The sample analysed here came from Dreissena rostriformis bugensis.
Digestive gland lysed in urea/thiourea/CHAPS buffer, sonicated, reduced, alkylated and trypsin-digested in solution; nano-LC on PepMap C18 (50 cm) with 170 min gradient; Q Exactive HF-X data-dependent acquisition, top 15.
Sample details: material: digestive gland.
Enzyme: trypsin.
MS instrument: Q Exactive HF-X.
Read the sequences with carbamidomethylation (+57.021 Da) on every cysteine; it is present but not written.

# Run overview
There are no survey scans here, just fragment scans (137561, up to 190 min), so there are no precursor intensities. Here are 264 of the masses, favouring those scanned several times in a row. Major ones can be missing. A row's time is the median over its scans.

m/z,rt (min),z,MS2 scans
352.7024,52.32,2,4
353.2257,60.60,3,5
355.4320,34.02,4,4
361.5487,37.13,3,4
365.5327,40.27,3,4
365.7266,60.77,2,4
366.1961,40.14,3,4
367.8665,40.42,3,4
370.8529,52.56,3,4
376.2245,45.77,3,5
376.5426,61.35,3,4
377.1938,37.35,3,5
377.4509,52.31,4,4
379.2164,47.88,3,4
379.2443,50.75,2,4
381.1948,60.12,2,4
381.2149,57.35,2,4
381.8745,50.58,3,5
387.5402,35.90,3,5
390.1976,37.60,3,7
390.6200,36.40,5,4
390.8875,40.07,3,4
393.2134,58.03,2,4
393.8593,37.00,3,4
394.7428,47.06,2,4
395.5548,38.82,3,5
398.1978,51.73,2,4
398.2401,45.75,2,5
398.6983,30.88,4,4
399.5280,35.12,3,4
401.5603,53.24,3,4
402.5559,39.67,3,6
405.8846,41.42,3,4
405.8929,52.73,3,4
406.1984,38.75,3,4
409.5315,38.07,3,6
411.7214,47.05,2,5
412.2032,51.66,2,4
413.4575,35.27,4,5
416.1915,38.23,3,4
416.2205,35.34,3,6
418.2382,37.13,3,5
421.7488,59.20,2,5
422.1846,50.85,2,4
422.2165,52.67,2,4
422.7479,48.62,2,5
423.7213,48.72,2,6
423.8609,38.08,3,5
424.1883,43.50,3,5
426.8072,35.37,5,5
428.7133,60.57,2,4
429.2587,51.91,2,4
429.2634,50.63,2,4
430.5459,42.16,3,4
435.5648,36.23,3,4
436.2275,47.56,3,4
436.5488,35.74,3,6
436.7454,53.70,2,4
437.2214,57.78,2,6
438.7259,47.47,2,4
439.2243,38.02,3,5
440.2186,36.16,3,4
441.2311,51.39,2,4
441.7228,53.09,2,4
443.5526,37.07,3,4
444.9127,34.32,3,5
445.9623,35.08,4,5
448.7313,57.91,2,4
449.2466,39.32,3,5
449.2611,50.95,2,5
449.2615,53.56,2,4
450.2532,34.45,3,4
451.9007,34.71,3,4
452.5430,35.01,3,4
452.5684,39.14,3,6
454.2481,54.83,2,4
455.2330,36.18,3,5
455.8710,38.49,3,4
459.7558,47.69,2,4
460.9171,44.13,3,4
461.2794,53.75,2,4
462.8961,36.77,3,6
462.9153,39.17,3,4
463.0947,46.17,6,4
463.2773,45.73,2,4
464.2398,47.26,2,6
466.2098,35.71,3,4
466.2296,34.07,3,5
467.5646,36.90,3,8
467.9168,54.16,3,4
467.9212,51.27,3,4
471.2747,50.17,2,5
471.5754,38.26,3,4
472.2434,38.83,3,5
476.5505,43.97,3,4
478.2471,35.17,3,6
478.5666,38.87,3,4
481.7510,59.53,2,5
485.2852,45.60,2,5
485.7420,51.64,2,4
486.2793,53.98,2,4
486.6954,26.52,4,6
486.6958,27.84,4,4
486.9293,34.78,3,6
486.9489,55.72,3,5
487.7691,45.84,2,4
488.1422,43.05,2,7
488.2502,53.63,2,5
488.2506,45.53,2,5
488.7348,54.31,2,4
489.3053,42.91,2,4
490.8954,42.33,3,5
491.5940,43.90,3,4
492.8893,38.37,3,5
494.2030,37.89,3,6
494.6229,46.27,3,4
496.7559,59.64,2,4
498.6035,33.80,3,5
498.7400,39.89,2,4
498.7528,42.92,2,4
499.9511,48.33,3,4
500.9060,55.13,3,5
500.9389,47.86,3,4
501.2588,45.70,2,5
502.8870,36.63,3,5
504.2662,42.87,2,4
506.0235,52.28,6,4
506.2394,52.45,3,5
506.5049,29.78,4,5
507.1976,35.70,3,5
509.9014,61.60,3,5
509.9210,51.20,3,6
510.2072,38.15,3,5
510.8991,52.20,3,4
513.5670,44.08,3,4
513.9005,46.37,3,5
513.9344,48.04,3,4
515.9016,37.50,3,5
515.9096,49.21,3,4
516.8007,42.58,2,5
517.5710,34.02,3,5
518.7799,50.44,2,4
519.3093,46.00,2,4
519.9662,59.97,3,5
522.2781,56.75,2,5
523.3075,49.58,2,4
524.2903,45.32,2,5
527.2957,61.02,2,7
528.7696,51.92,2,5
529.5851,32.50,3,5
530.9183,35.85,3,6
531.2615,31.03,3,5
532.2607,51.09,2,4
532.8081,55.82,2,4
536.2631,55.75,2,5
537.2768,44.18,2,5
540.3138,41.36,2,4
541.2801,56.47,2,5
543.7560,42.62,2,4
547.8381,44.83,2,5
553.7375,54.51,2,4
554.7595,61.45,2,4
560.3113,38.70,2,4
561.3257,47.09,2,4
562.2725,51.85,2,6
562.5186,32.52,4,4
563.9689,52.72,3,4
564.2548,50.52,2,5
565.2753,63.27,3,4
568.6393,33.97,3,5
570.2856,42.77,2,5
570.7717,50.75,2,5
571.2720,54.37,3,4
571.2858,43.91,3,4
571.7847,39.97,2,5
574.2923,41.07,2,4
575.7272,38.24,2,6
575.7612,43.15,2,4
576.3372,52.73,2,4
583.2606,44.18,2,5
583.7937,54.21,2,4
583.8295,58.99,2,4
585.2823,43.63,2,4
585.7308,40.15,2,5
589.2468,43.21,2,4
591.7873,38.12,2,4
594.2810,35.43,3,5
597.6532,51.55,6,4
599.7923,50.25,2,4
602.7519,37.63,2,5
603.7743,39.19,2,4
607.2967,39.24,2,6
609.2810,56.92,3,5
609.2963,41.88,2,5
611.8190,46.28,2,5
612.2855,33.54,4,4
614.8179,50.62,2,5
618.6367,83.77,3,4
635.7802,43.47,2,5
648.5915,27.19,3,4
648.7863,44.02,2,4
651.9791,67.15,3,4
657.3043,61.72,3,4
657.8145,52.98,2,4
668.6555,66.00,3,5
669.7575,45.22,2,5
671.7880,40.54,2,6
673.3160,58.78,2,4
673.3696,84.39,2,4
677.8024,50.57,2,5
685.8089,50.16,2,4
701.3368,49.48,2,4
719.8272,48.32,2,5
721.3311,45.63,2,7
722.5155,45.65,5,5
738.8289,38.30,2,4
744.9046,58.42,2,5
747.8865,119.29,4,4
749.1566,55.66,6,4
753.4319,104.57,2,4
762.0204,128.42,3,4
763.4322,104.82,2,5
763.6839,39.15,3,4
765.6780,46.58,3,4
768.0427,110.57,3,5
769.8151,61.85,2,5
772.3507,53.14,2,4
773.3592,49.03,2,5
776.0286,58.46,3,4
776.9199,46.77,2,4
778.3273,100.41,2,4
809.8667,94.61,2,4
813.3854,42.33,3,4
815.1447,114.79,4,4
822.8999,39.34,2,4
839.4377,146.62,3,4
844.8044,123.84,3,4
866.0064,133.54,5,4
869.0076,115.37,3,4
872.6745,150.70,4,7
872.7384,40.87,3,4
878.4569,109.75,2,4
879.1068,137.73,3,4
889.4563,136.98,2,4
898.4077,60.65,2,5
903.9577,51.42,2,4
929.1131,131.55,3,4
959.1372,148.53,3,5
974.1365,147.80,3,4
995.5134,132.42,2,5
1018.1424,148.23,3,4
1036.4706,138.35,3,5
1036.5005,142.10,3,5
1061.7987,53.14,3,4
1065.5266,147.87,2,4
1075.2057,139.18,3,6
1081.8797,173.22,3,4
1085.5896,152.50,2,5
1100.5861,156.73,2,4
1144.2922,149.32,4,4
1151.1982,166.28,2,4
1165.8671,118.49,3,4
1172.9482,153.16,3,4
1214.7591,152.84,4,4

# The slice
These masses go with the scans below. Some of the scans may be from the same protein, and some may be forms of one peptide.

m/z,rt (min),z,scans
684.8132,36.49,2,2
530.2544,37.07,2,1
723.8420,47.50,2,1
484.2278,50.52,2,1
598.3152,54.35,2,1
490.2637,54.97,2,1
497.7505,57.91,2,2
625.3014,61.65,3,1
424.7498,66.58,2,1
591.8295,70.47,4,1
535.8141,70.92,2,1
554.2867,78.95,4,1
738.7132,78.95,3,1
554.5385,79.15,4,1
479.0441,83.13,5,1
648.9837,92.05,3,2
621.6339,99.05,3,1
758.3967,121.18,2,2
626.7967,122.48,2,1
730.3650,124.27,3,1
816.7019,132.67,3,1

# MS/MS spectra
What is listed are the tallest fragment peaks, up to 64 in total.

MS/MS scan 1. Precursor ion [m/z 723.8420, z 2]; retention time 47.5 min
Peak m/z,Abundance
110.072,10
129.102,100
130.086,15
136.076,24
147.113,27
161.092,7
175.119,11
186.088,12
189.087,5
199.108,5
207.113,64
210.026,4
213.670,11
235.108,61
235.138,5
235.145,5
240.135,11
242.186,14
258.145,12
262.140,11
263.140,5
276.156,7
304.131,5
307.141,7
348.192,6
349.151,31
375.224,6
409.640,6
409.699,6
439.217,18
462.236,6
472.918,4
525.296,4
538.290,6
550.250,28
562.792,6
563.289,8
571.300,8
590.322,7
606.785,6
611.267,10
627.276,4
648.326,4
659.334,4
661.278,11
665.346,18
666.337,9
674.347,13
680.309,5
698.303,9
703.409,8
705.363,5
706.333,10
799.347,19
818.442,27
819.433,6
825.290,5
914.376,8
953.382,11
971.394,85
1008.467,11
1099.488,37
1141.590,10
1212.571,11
Peptide: SFIKGDTSGDYEK 99%
Peaks accounted for: y_1 at 147.113, y_2 at 276.156, y_3 at 439.217, y_5 at 611.267, y_6 at 698.303, y_7 at 799.347, y_8 at 914.376, y_9 at 971.394, y_10 at 1099.488, y_10++ at 550.250, y_11 at 1212.571, y_11++ at 606.785, b_2 at 235.108, b_3 at 348.192, b_10 at 1008.467, y_1-H2O at 129.102, y_1-NH3 at 130.086, y_2-H2O at 258.145, y_9-H2O at 953.382, a_2 at 207.113, internal TS-CO at 161.092, internal TS at 189.087, internal IK at 242.186, immonium Y at 136.076

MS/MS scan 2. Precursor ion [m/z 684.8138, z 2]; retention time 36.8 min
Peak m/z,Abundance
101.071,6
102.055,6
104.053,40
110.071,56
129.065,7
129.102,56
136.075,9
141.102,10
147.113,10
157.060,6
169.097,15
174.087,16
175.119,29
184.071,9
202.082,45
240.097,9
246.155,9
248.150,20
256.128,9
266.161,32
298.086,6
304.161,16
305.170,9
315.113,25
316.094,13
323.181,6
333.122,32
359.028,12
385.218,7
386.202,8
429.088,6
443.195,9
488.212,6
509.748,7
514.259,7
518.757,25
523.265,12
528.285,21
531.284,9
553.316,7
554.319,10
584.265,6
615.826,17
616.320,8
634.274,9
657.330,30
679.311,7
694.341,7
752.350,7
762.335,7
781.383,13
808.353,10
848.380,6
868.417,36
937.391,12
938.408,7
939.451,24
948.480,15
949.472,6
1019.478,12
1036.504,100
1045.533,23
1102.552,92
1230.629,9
Peptide: NSMPASSYQQQK 99%
Peaks accounted for: y_1 at 147.113, y_4 at 531.284, y_6 at 781.383, y_7 at 868.417, y_8 at 939.451, y_9 at 1036.504, y_9++ at 518.757, b_2 at 202.082, b_3 at 333.122, y_1-H2O at 129.102, y_3-H2O at 385.218, y_3-NH3 at 386.202, y_4-NH3 at 514.259, y_9-NH3 at 1019.478, y_9-H2O++ at 509.748, b_2-H2O at 184.071, b_3-H2O at 315.113, b_3-NH3 at 316.094, a_2 at 174.087, internal PAS at 256.128, immonium Q at 101.071, immonium M at 104.053, immonium Y at 136.075

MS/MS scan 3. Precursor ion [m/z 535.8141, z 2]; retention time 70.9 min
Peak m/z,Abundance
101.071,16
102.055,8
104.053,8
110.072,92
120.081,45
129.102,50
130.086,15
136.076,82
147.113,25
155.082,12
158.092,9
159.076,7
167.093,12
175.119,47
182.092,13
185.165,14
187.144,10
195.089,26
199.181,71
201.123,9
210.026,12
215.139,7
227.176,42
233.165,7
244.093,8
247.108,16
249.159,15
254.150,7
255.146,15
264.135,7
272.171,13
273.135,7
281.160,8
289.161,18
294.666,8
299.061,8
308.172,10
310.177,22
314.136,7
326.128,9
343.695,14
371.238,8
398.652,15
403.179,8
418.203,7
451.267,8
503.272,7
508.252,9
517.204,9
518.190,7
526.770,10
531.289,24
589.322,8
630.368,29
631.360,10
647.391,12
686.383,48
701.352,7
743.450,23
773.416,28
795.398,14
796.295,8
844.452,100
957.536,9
Peptide: LLASPTEAIR 99%
Peaks accounted for: y_1 at 175.119, y_6 at 686.383, y_6++ at 343.695, y_7 at 773.416, y_8 at 844.452, y_9 at 957.536, b_2 at 227.176, y_1-NH3 at 158.092, a_2 at 199.181, immonium E at 102.055

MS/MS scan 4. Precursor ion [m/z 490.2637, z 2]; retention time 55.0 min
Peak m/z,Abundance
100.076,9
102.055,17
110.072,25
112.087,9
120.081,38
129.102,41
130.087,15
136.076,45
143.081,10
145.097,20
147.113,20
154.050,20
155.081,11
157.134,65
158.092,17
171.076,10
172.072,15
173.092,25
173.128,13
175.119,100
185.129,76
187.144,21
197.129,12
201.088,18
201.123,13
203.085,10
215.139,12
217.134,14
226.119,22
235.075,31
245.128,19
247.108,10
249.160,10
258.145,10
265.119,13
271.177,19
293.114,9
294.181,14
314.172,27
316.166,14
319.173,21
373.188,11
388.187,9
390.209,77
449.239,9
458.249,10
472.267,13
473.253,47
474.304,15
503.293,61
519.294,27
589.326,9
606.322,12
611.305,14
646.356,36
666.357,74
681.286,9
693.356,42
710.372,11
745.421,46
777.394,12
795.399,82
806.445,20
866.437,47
Peptide: LAEYIASGR 99%
Peaks accounted for: y_1 at 175.119, y_3 at 319.173, y_4 at 390.209, y_5 at 503.293, y_6 at 666.357, y_7 at 795.399, y_8 at 866.437, b_2 at 185.129, b_3 at 314.172, y_1-NH3 at 158.092, y_7-H2O at 777.394, a_2 at 157.134, internal AE-CO at 173.092, internal AE at 201.088, internal EY-CO at 265.119, internal EY at 293.114, immonium E at 102.055, immonium R-NH3 at 112.087, immonium Y at 136.076

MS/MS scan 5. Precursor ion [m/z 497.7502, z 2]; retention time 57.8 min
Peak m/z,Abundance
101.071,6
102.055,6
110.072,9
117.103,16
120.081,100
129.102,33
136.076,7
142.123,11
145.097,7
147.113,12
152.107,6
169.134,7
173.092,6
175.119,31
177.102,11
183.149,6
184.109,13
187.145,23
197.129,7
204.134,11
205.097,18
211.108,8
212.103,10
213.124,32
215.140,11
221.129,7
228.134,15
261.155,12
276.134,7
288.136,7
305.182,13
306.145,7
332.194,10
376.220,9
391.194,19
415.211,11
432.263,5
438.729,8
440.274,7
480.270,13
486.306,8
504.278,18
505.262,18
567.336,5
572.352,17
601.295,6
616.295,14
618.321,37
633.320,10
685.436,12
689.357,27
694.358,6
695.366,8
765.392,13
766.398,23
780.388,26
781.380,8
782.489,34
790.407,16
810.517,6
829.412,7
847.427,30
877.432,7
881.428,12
Peptide: FGTANLTDR 99%
Peaks accounted for: y_1 at 175.119, y_3 at 391.194, y_4 at 504.278, y_5 at 618.321, y_6 at 689.357, y_7 at 790.407, y_8 at 847.427, b_2 at 205.097, b_3 at 306.145, y_5-NH3 at 601.295, y_8-H2O at 829.412, y_8-H2O++ at 415.211, b_3-H2O at 288.136, a_2 at 177.102, immonium F at 120.081

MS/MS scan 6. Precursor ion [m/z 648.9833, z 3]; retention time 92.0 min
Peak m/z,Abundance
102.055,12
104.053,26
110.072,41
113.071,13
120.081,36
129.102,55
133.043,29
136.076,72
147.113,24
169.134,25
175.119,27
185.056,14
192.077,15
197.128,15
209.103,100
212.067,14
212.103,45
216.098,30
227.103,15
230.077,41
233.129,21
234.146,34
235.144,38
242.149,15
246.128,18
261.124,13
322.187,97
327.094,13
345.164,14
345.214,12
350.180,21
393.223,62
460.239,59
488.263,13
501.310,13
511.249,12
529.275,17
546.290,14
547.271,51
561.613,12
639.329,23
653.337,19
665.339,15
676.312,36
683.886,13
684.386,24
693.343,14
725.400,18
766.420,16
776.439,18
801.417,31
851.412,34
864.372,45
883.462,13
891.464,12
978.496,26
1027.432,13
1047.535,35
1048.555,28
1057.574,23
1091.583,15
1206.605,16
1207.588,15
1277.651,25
Peptide: DNNPNIADLSDQFRPTK 99%
Peaks accounted for: y_1 at 147.113, y_3 at 345.214, y_4 at 501.310, y_6 at 776.439, y_7 at 891.464, y_8 at 978.496, y_9 at 1091.583, y_9++ at 546.290, y_10 at 1206.605, y_11 at 1277.651, y_11++ at 639.329, y_14++ at 801.417, b_2 at 230.077, y_1-H2O at 129.102, b_2-H2O at 212.067, b_3-NH3 at 327.094, immonium F at 120.081

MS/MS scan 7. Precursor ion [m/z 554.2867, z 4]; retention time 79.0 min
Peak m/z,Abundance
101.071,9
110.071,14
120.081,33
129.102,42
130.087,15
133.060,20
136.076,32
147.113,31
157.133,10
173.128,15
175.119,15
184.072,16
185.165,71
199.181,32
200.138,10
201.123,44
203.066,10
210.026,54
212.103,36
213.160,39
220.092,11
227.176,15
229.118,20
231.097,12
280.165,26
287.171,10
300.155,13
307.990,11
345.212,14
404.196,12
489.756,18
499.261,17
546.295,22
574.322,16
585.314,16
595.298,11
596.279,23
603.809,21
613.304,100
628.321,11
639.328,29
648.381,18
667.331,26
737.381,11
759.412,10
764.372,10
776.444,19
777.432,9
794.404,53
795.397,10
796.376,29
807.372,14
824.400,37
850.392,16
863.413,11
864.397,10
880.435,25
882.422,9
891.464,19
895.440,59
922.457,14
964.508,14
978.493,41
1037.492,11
Compared with scan 6, the neutral mass is about 269.19 Da heavier. Shared peaks include scan 6's y_1, y_3, y_6, y_7, y_8, y_9++ and y_11++. Shifted by that mass: scan 6's b_2 to 499.261 (b_4 here).
Peptide: LRDNNPNIADLSDQFRPTK 99%
Peaks accounted for: y_1 at 147.113, y_3 at 345.212, y_5 at 648.381, y_6 at 776.444, y_7 at 891.464, y_8 at 978.493, y_8++ at 489.756, y_9++ at 546.295, y_10++ at 603.809, y_11++ at 639.328, b_4 at 499.261, b_5 at 613.304, b_7 at 824.400, y_1-H2O at 129.102, y_1-NH3 at 130.087, y_6-NH3 at 759.412, b_5-H2O at 595.298, b_5-NH3 at 596.279, b_7-NH3 at 807.372, internal IAD at 300.155, immonium Q at 101.071, immonium F at 120.081

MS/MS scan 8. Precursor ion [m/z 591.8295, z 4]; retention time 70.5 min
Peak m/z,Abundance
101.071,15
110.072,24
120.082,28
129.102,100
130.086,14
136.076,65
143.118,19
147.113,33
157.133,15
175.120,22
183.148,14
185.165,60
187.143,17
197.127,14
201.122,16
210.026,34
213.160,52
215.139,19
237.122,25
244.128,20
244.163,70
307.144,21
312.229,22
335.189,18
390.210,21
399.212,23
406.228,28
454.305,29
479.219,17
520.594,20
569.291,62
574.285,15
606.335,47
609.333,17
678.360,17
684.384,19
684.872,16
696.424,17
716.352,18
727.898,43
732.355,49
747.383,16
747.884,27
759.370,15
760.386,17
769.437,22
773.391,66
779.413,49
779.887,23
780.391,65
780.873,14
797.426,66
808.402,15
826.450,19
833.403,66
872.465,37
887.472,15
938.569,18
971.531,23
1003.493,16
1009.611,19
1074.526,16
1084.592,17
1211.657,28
Peptide: NQRPISTISGVSDAEINKPLPK 90%
Peaks accounted for: y_1 at 147.113, y_2 at 244.163, y_4 at 454.305, y_8 at 938.569, y_9 at 1009.611, y_11 at 1211.657, y_11++ at 606.335, y_13++ at 684.384, y_14++ at 727.898, b_3 at 399.212, b_7 at 797.426, b_13++ at 678.360, y_1-H2O at 129.102, y_1-NH3 at 130.086, y_16-NH3++ at 826.450, b_7-H2O at 779.413, b_7-NH3 at 780.391, b_7-H2O++ at 390.210, a_7 at 769.437, internal SGV at 244.128, immonium Q at 101.071

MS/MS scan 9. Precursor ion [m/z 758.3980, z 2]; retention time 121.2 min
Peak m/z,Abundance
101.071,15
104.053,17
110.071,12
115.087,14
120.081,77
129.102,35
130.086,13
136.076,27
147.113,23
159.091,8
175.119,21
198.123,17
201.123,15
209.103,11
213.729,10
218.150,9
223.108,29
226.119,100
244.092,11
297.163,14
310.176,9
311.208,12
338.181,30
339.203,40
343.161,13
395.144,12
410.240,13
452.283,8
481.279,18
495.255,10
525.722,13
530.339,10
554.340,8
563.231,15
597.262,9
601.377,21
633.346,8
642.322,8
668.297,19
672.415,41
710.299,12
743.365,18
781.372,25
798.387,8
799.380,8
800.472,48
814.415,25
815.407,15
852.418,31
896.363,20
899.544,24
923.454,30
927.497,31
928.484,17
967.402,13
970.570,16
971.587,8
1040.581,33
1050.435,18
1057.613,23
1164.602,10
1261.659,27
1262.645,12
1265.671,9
Peptide: SYPQLLATFNAYK 99%
Peaks accounted for: y_1 at 147.113, y_2 at 310.176, y_4 at 495.255, y_5 at 642.322, y_6 at 743.365, y_7 at 814.415, y_8 at 927.497, y_9 at 1040.581, y_11 at 1265.671, y_11++ at 633.346, y_1-H2O at 129.102, y_1-NH3 at 130.086, a_2 at 223.108, internal PQL at 339.203, internal PQLL at 452.283, immonium Q at 101.071, immonium F at 120.081, immonium Y at 136.076

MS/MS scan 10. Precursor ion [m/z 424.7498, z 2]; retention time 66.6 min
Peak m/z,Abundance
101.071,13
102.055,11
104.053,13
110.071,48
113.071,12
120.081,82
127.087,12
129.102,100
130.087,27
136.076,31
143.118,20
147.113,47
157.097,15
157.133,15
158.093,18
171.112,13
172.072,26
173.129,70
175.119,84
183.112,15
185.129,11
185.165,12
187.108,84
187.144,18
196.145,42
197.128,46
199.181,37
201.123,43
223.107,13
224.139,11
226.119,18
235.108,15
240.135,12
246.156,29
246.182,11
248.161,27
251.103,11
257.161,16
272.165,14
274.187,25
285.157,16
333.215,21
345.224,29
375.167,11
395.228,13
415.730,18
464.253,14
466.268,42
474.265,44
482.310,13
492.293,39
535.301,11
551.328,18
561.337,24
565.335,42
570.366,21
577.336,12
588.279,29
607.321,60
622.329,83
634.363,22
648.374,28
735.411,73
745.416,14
Peptide: LSALMSVK 99%
Peaks accounted for: y_1 at 147.113, y_2 at 246.182, y_3 at 333.215, y_4 at 464.253, y_5 at 577.336, y_6 at 648.374, y_7 at 735.411, b_2 at 201.123, b_3 at 272.165, y_1-H2O at 129.102, y_1-NH3 at 130.087, b_2-H2O at 183.112, a_2 at 173.129, immonium M at 104.053

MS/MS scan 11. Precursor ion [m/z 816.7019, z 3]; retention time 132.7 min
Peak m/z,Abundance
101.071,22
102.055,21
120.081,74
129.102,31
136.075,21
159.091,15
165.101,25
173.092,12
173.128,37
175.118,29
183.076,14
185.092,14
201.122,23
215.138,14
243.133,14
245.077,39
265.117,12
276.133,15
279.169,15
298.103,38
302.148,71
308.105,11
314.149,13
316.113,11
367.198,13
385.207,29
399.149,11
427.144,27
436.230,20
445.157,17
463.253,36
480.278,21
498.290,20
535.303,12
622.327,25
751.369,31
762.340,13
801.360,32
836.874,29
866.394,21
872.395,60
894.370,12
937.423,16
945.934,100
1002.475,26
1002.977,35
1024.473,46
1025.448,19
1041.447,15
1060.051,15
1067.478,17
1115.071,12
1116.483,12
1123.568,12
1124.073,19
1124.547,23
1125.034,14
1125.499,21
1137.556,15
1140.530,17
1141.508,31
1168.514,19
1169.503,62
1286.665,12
Peptide: EADELFAAGEYQ(+0.98)VGTDESVFNR 90%
Peaks accounted for: y_1 at 175.118, y_3 at 436.230, y_4 at 535.303, y_5 at 622.327, y_6 at 751.369, y_7 at 866.394, y_9 at 1024.473, y_14++ at 801.360, y_15++ at 836.874, y_16++ at 872.395, y_17++ at 945.934, y_18++ at 1002.475, b_3 at 316.113, b_4 at 445.157, y_17-NH3++ at 937.423, b_2-H2O at 183.076, b_3-H2O at 298.103, b_4-H2O at 427.144, a_1 at 102.055, a_2 at 173.092, internal EL-CO at 215.138, internal EL at 243.133, internal DE at 245.077, immonium F at 120.081, immonium Y at 136.075, y_18++ isotope at 1002.977

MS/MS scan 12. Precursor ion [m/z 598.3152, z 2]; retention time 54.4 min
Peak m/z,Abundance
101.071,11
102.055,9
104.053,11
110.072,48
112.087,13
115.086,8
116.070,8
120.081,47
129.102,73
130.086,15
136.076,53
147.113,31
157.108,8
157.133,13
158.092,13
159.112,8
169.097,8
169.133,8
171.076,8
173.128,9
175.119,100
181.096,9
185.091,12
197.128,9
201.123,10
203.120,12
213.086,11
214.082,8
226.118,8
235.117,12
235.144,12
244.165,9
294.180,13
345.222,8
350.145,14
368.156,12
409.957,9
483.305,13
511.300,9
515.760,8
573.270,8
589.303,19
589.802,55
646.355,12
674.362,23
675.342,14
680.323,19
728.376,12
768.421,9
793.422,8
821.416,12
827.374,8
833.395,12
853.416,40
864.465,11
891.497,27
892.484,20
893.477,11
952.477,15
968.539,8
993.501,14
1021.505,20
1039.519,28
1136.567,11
Peptide: RSVPAYFAER 99%
Peaks accounted for: y_1 at 175.119, y_7 at 853.416, y_8 at 952.477, y_9 at 1039.519, b_5 at 511.300, b_6 at 674.362, b_7 at 821.416, b_8 at 892.484, b_9 at 1021.505, y_1-H2O at 157.108, y_1-NH3 at 158.092, a_5 at 483.305, a_8 at 864.465, p-H2O++ at 589.303, p-NH3++ at 589.802, internal PA at 169.097, internal VP-CO at 169.133, internal VP at 197.128, immonium E at 102.055, immonium R-NH3 at 112.087, immonium F at 120.081, immonium Y at 136.076

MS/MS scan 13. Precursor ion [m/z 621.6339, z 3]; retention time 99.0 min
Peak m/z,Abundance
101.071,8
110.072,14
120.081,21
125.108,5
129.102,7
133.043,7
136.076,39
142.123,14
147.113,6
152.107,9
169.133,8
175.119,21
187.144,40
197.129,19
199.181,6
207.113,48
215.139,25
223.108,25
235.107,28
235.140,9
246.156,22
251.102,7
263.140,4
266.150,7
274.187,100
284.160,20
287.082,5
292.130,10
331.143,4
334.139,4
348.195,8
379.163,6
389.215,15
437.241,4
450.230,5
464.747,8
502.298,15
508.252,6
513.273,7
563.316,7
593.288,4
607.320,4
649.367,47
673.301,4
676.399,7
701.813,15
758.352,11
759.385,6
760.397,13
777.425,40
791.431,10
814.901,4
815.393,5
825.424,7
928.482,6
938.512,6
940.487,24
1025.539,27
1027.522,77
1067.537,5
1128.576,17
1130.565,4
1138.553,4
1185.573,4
Peptide: SFLLGCCPHDILSSTR 99%
Peaks accounted for: y_1 at 175.119, y_4 at 450.230, y_5 at 563.316, y_6 at 676.399, y_7 at 791.431, y_8 at 928.482, y_8++ at 464.747, y_9 at 1025.539, y_9++ at 513.273, y_10 at 1185.573, y_10++ at 593.288, y_11++ at 673.301, y_12++ at 701.813, y_13++ at 758.352, y_14++ at 814.901, b_2 at 235.107, b_3 at 348.195, a_2 at 207.113, internal LGC at 331.143, immonium H at 110.072, immonium F at 120.081, immonium C(cam) at 133.043

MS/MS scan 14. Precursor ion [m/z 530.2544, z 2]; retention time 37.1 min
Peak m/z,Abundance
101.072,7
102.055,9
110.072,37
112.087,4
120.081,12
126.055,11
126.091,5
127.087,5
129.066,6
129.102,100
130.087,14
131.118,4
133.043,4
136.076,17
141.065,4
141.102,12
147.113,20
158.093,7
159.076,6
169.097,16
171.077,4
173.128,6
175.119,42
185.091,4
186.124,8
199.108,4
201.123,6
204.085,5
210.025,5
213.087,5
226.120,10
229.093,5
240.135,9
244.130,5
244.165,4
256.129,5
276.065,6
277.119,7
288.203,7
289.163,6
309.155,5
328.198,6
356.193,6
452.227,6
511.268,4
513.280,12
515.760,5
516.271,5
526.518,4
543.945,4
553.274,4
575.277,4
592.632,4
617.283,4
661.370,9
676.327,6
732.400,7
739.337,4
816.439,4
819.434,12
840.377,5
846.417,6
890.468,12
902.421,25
Peptide: KEGHQSSMR 40%
Peaks accounted for: y_1 at 175.119, b_4 at 452.227, y_1-NH3 at 158.093, b_2-H2O at 240.135, immonium Q at 101.072, immonium E at 102.055, immonium H at 110.072, immonium R-NH3 at 112.087

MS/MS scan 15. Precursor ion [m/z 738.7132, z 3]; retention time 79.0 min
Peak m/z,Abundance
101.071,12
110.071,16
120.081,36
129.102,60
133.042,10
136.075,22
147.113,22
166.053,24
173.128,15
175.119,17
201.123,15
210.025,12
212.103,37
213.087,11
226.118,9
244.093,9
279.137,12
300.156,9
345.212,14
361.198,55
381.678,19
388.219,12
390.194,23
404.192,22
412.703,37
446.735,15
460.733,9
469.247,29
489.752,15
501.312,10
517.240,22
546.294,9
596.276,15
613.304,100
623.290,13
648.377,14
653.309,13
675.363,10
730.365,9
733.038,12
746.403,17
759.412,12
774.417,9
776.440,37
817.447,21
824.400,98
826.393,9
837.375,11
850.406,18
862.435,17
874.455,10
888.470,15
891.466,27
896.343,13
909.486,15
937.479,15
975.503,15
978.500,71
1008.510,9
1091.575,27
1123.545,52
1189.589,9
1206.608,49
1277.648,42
Same neutral mass as scan 7, at another charge and at about the same time. Recurring here: scan 7's y_1, y_3, y_5, y_6, y_7, y_8, y_8++ and y_9++.
Peptide: LRDNNPNIADLSDQFRPTK 99%
Peaks accounted for: y_1 at 147.113, y_3 at 345.212, y_4 at 501.312, y_5 at 648.377, y_6 at 776.440, y_7 at 891.466, y_8 at 978.500, y_8++ at 489.752, y_9 at 1091.575, y_9++ at 546.294, y_10 at 1206.608, y_11 at 1277.648, b_5 at 613.304, b_7 at 824.400, b_7++ at 412.703, b_8 at 937.479, b_8++ at 469.247, b_9 at 1008.510, b_10 at 1123.545, y_1-H2O at 129.102, y_6-NH3 at 759.412, y_10-NH3 at 1189.589, b_5-NH3 at 596.276, b_7-NH3++ at 404.192, b_8-NH3++ at 460.733, a_8 at 909.486, p-NH3+++ at 733.038, internal LS-CO at 173.128, internal LS at 201.123, internal NP at 212.103, internal DQ at 244.093, internal IAD at 300.156, immonium Q at 101.071, immonium F at 120.081

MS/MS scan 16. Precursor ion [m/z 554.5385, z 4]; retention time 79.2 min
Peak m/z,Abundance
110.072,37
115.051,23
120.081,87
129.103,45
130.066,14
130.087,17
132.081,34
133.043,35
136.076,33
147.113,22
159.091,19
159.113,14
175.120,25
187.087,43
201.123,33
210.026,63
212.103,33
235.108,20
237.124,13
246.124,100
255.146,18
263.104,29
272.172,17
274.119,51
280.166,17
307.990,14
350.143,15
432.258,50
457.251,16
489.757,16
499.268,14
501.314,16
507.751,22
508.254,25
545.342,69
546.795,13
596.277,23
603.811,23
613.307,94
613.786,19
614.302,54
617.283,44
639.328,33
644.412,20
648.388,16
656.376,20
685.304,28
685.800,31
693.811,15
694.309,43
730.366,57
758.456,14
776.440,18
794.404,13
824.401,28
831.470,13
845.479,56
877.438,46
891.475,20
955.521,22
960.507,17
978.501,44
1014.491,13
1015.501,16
Peptide: LRDNNPNIADLSDQFRPTK via the M+1 peak 99%
Peaks accounted for: y_1 at 147.113, y_4 at 501.314, y_5 at 648.388, y_6 at 776.440, y_7 at 891.475, y_8 at 978.501, y_8++ at 489.757, y_10++ at 603.811, y_11++ at 639.328, b_4 at 499.268, b_5 at 613.307, b_7 at 824.401, y_1-H2O at 129.103, y_1-NH3 at 130.087, y_8-H2O at 960.507, b_5-NH3 at 596.277, immonium F at 120.081

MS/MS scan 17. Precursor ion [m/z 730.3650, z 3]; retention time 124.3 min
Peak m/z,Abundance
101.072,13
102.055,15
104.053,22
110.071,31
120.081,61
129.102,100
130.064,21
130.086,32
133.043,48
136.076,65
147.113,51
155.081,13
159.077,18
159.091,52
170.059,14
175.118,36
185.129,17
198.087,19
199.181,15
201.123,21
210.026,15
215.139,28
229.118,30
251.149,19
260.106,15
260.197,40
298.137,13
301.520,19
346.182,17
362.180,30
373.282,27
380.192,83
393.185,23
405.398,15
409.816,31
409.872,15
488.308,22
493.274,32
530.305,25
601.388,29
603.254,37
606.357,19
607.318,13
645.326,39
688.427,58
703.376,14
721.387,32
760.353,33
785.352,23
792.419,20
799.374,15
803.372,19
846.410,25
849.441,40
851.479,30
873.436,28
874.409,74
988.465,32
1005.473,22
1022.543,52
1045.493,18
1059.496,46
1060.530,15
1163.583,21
Peptide: ELHILDAGCGTGNYSLDLLK 99%
Peaks accounted for: y_1 at 147.113, y_2 at 260.197, y_3 at 373.282, y_4 at 488.308, y_5 at 601.388, y_6 at 688.427, y_7 at 851.479, y_9 at 1022.543, b_3 at 380.192, b_4 at 493.274, b_5 at 606.357, b_6 at 721.387, b_7 at 792.419, b_8 at 849.441, y_1-H2O at 129.102, y_1-NH3 at 130.086, y_11-NH3 at 1163.583, b_3-H2O at 362.180, b_6-H2O at 703.376, a_1 at 102.055, a_2 at 215.139, internal GT at 159.077, internal SL at 201.123, internal LD at 229.118, internal LH at 251.149, immonium H at 110.071, immonium C(cam) at 133.043, immonium Y at 136.076

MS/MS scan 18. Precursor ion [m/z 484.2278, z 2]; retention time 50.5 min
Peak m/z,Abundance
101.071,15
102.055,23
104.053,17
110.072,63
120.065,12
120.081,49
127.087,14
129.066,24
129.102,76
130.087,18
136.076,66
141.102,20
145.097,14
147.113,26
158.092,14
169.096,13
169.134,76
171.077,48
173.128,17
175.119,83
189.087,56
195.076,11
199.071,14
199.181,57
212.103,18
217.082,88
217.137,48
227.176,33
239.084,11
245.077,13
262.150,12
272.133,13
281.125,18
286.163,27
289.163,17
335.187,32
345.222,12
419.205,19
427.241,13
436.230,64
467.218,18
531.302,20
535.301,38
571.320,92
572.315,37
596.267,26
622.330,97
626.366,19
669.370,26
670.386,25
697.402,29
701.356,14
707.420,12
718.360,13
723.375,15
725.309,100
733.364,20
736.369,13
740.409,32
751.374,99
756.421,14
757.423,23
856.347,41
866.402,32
Relative to scan 11, this peptide measures about 1480.64 Da lighter. The peaks in common include scan 11's y_1, y_3, y_4, y_5, y_6 and y_7.
Peptide: TDESVFNR 99%
Peaks accounted for: y_1 at 175.119, y_2 at 289.163, y_3 at 436.230, y_4 at 535.301, y_5 at 622.330, y_6 at 751.374, y_7 at 866.402, b_2 at 217.082, y_1-NH3 at 158.092, y_2-NH3 at 272.133, y_3-NH3 at 419.205, y_6-H2O at 733.364, b_2-H2O at 199.071, a_2 at 189.087, immonium E at 102.055, immonium F at 120.081

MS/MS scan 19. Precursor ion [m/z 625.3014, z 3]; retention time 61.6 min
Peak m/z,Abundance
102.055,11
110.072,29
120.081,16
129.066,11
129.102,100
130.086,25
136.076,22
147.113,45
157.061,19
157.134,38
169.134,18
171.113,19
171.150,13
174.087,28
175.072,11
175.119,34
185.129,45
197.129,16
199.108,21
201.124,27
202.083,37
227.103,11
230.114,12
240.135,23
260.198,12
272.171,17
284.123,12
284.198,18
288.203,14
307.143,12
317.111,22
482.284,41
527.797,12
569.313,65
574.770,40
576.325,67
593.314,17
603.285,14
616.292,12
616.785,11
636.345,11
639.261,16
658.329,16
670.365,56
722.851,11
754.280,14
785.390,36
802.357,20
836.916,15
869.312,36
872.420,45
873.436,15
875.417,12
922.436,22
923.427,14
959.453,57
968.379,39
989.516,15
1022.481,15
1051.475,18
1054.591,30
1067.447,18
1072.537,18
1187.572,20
Peptide: NSDIEKDISSDTSGHLR 99%
Peaks accounted for: y_1 at 175.119, y_2 at 288.203, y_4 at 482.284, y_5 at 569.313, y_6 at 670.365, y_7 at 785.390, y_8 at 872.420, y_9 at 959.453, y_10 at 1072.537, y_11 at 1187.572, y_12++ at 658.329, y_13++ at 722.851, y_15++ at 836.916, b_2 at 202.083, b_3 at 317.111, b_7 at 802.357, a_2 at 174.087, immonium E at 102.055, immonium H at 110.072

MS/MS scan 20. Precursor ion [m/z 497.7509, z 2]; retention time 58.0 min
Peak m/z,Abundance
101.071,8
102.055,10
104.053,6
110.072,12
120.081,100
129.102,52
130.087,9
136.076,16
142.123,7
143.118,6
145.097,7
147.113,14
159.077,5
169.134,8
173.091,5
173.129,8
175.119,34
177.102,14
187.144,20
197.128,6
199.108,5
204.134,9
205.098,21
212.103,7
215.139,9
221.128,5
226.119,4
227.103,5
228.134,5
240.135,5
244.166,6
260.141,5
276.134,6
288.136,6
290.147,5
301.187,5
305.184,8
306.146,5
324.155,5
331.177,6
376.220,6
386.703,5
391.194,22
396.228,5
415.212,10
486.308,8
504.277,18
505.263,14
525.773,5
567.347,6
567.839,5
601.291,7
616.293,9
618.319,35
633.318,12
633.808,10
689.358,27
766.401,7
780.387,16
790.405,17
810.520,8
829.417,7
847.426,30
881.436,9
The same precursor as scan 5 and at about the same time. The peaks in common include scan 5's b_3, y_1, y_3, y_4, y_5, y_6, y_7 and y_8.
Peptide: FGTANLTDR 99%
Peaks accounted for: y_1 at 175.119, y_2 at 290.147, y_3 at 391.194, y_4 at 504.277, y_5 at 618.319, y_6 at 689.358, y_7 at 790.405, y_8 at 847.426, b_2 at 205.098, b_3 at 306.146, y_5-NH3 at 601.291, y_7-H2O++ at 386.703, y_8-H2O at 829.417, y_8-H2O++ at 415.212, b_3-H2O at 288.136, a_2 at 177.102, internal TA-CO at 145.097, internal GT at 159.077, internal TA at 173.091, internal LT-CO at 187.144, internal LT-H2O at 197.128, internal LT at 215.139, internal NL at 228.134, immonium F at 120.081

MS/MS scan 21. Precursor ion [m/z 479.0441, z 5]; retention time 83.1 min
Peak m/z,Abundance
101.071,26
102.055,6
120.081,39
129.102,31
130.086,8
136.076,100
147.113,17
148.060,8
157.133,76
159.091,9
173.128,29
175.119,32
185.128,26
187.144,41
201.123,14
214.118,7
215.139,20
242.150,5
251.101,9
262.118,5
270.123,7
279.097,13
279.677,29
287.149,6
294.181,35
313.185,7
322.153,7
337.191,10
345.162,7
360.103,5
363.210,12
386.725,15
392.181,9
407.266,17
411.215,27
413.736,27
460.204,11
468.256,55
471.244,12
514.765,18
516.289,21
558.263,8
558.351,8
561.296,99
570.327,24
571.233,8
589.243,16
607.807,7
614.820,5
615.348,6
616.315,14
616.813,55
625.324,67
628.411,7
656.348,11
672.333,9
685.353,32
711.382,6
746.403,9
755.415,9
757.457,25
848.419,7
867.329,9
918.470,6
Peptide: TLFNSDIEKDISSDTSGHLRR 90%
Peaks accounted for: y_1 at 175.119, y_6++ at 363.210, y_7++ at 413.736, y_8++ at 471.244, y_9++ at 514.765, y_11++ at 614.820, y_12++ at 672.333, b_2 at 215.139, a_2 at 187.144, immonium E at 102.055, immonium F at 120.081

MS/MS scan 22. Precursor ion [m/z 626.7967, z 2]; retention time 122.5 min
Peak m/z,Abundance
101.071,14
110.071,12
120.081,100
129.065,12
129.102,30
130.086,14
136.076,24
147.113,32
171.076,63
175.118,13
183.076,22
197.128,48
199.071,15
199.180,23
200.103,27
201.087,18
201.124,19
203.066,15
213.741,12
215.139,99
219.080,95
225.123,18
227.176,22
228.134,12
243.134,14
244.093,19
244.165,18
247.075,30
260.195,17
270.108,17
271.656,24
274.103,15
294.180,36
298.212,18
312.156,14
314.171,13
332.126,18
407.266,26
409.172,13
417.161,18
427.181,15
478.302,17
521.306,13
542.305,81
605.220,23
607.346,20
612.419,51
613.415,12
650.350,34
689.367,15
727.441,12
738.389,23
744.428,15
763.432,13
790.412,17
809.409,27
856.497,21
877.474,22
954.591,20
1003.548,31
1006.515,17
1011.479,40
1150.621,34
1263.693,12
Peptide: no confident match

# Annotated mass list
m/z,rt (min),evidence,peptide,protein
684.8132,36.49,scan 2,NSMPASSYQQQK,RNA-binding protein Luc7-like 2 (A0A9D4LNL3)
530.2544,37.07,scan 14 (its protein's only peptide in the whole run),KEGHQSSMR (only a guess),"Aryl hydrocarbon receptor nuclear translocator (A0A9D4KM46), if the peptide is right (rests on one peptide)"
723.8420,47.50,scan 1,SFIKGDTSGDYEK,Annexin (A0A9D4R6A9)
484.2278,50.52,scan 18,TDESVFNR,Annexin (A0A9D4R6A9)
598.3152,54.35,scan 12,RSVPAYFAER,Annexin (A0A9D4R6A9)
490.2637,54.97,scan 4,LAEYIASGR,Methyltransferase type 11 domain-containing protein (A0A9D4J956)
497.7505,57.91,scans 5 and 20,FGTANLTDR,Transgelin (A0A9D4H5V8)
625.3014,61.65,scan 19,NSDIEKDISSDTSGHLR,Annexin (A0A9D4R6A9)
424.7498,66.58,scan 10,LSALMSVK,Mitochondria-eating protein C-terminal domain-containing protein (A0A9D4G0B9)
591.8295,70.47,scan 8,NQRPISTISGVSDAEINKPLPK,Neurobeachin (A0A9D4IQR6)
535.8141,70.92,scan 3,LLASPTEAIR,Neurobeachin (A0A9D4IQR6)
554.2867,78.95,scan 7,LRDNNPNIADLSDQFRPTK,Mitochondria-eating protein C-terminal domain-containing protein (A0A9D4G0B9)
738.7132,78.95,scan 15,LRDNNPNIADLSDQFRPTK,Mitochondria-eating protein C-terminal domain-containing protein (A0A9D4G0B9)
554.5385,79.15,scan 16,LRDNNPNIADLSDQFRPTK via the M+1 peak,Mitochondria-eating protein C-terminal domain-containing protein (A0A9D4G0B9)
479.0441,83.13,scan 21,TLFNSDIEKDISSDTSGHLRR,Annexin (A0A9D4R6A9)
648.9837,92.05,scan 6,DNNPNIADLSDQFRPTK,Mitochondria-eating protein C-terminal domain-containing protein (A0A9D4G0B9)
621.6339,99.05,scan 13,SFLLGCCPHDILSSTR,RNA-binding protein Luc7-like 2 (A0A9D4LNL3)
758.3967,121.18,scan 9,SYPQLLATFNAYK,Annexin (A0A9D4R6A9)
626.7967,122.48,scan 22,not assigned,-
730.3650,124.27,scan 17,ELHILDAGCGTGNYSLDLLK,Methyltransferase type 11 domain-containing protein (A0A9D4J956)
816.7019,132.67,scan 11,EADELFAAGEYQ(+0.98)VGTDESVFNR,Annexin (A0A9D4R6A9)

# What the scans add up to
- Scans 1, 9, 11, 12, 18, 19 and 21: 7 peptides of Annexin (DPMN_098065, A0A9D4R6A9, Dreissena polymorpha). These scans cover residues 140-160, 184-205, 211-223, 254-263 and 307-319 of its 328 residues.
- Scans 2 and 13: 2 peptides of RNA-binding protein Luc7-like 2 (DPMN_025048, A0A9D4LNL3, Dreissena polymorpha). These scans cover residues 11-26 and 148-159 of its 347 residues.
- Scans 3 and 8: 2 peptides of Neurobeachin (DPMN_159524, A0A9D4IQR6, Dreissena polymorpha). These scans cover residues 659-668 and 884-905 of its 1276 residues.
- Scans 4 and 17: 2 peptides of Methyltransferase type 11 domain-containing protein (DPMN_154482, A0A9D4J956, Dreissena polymorpha). These scans cover residues 40-59 and 82-90 of its 277 residues.
- Scans 6, 7, 10, 15 and 16: 3 peptides of Mitochondria-eating protein C-terminal domain-containing protein (DPMN_134777, A0A9D4G0B9, Dreissena polymorpha). These scans cover residues 118-144 of its 466 residues.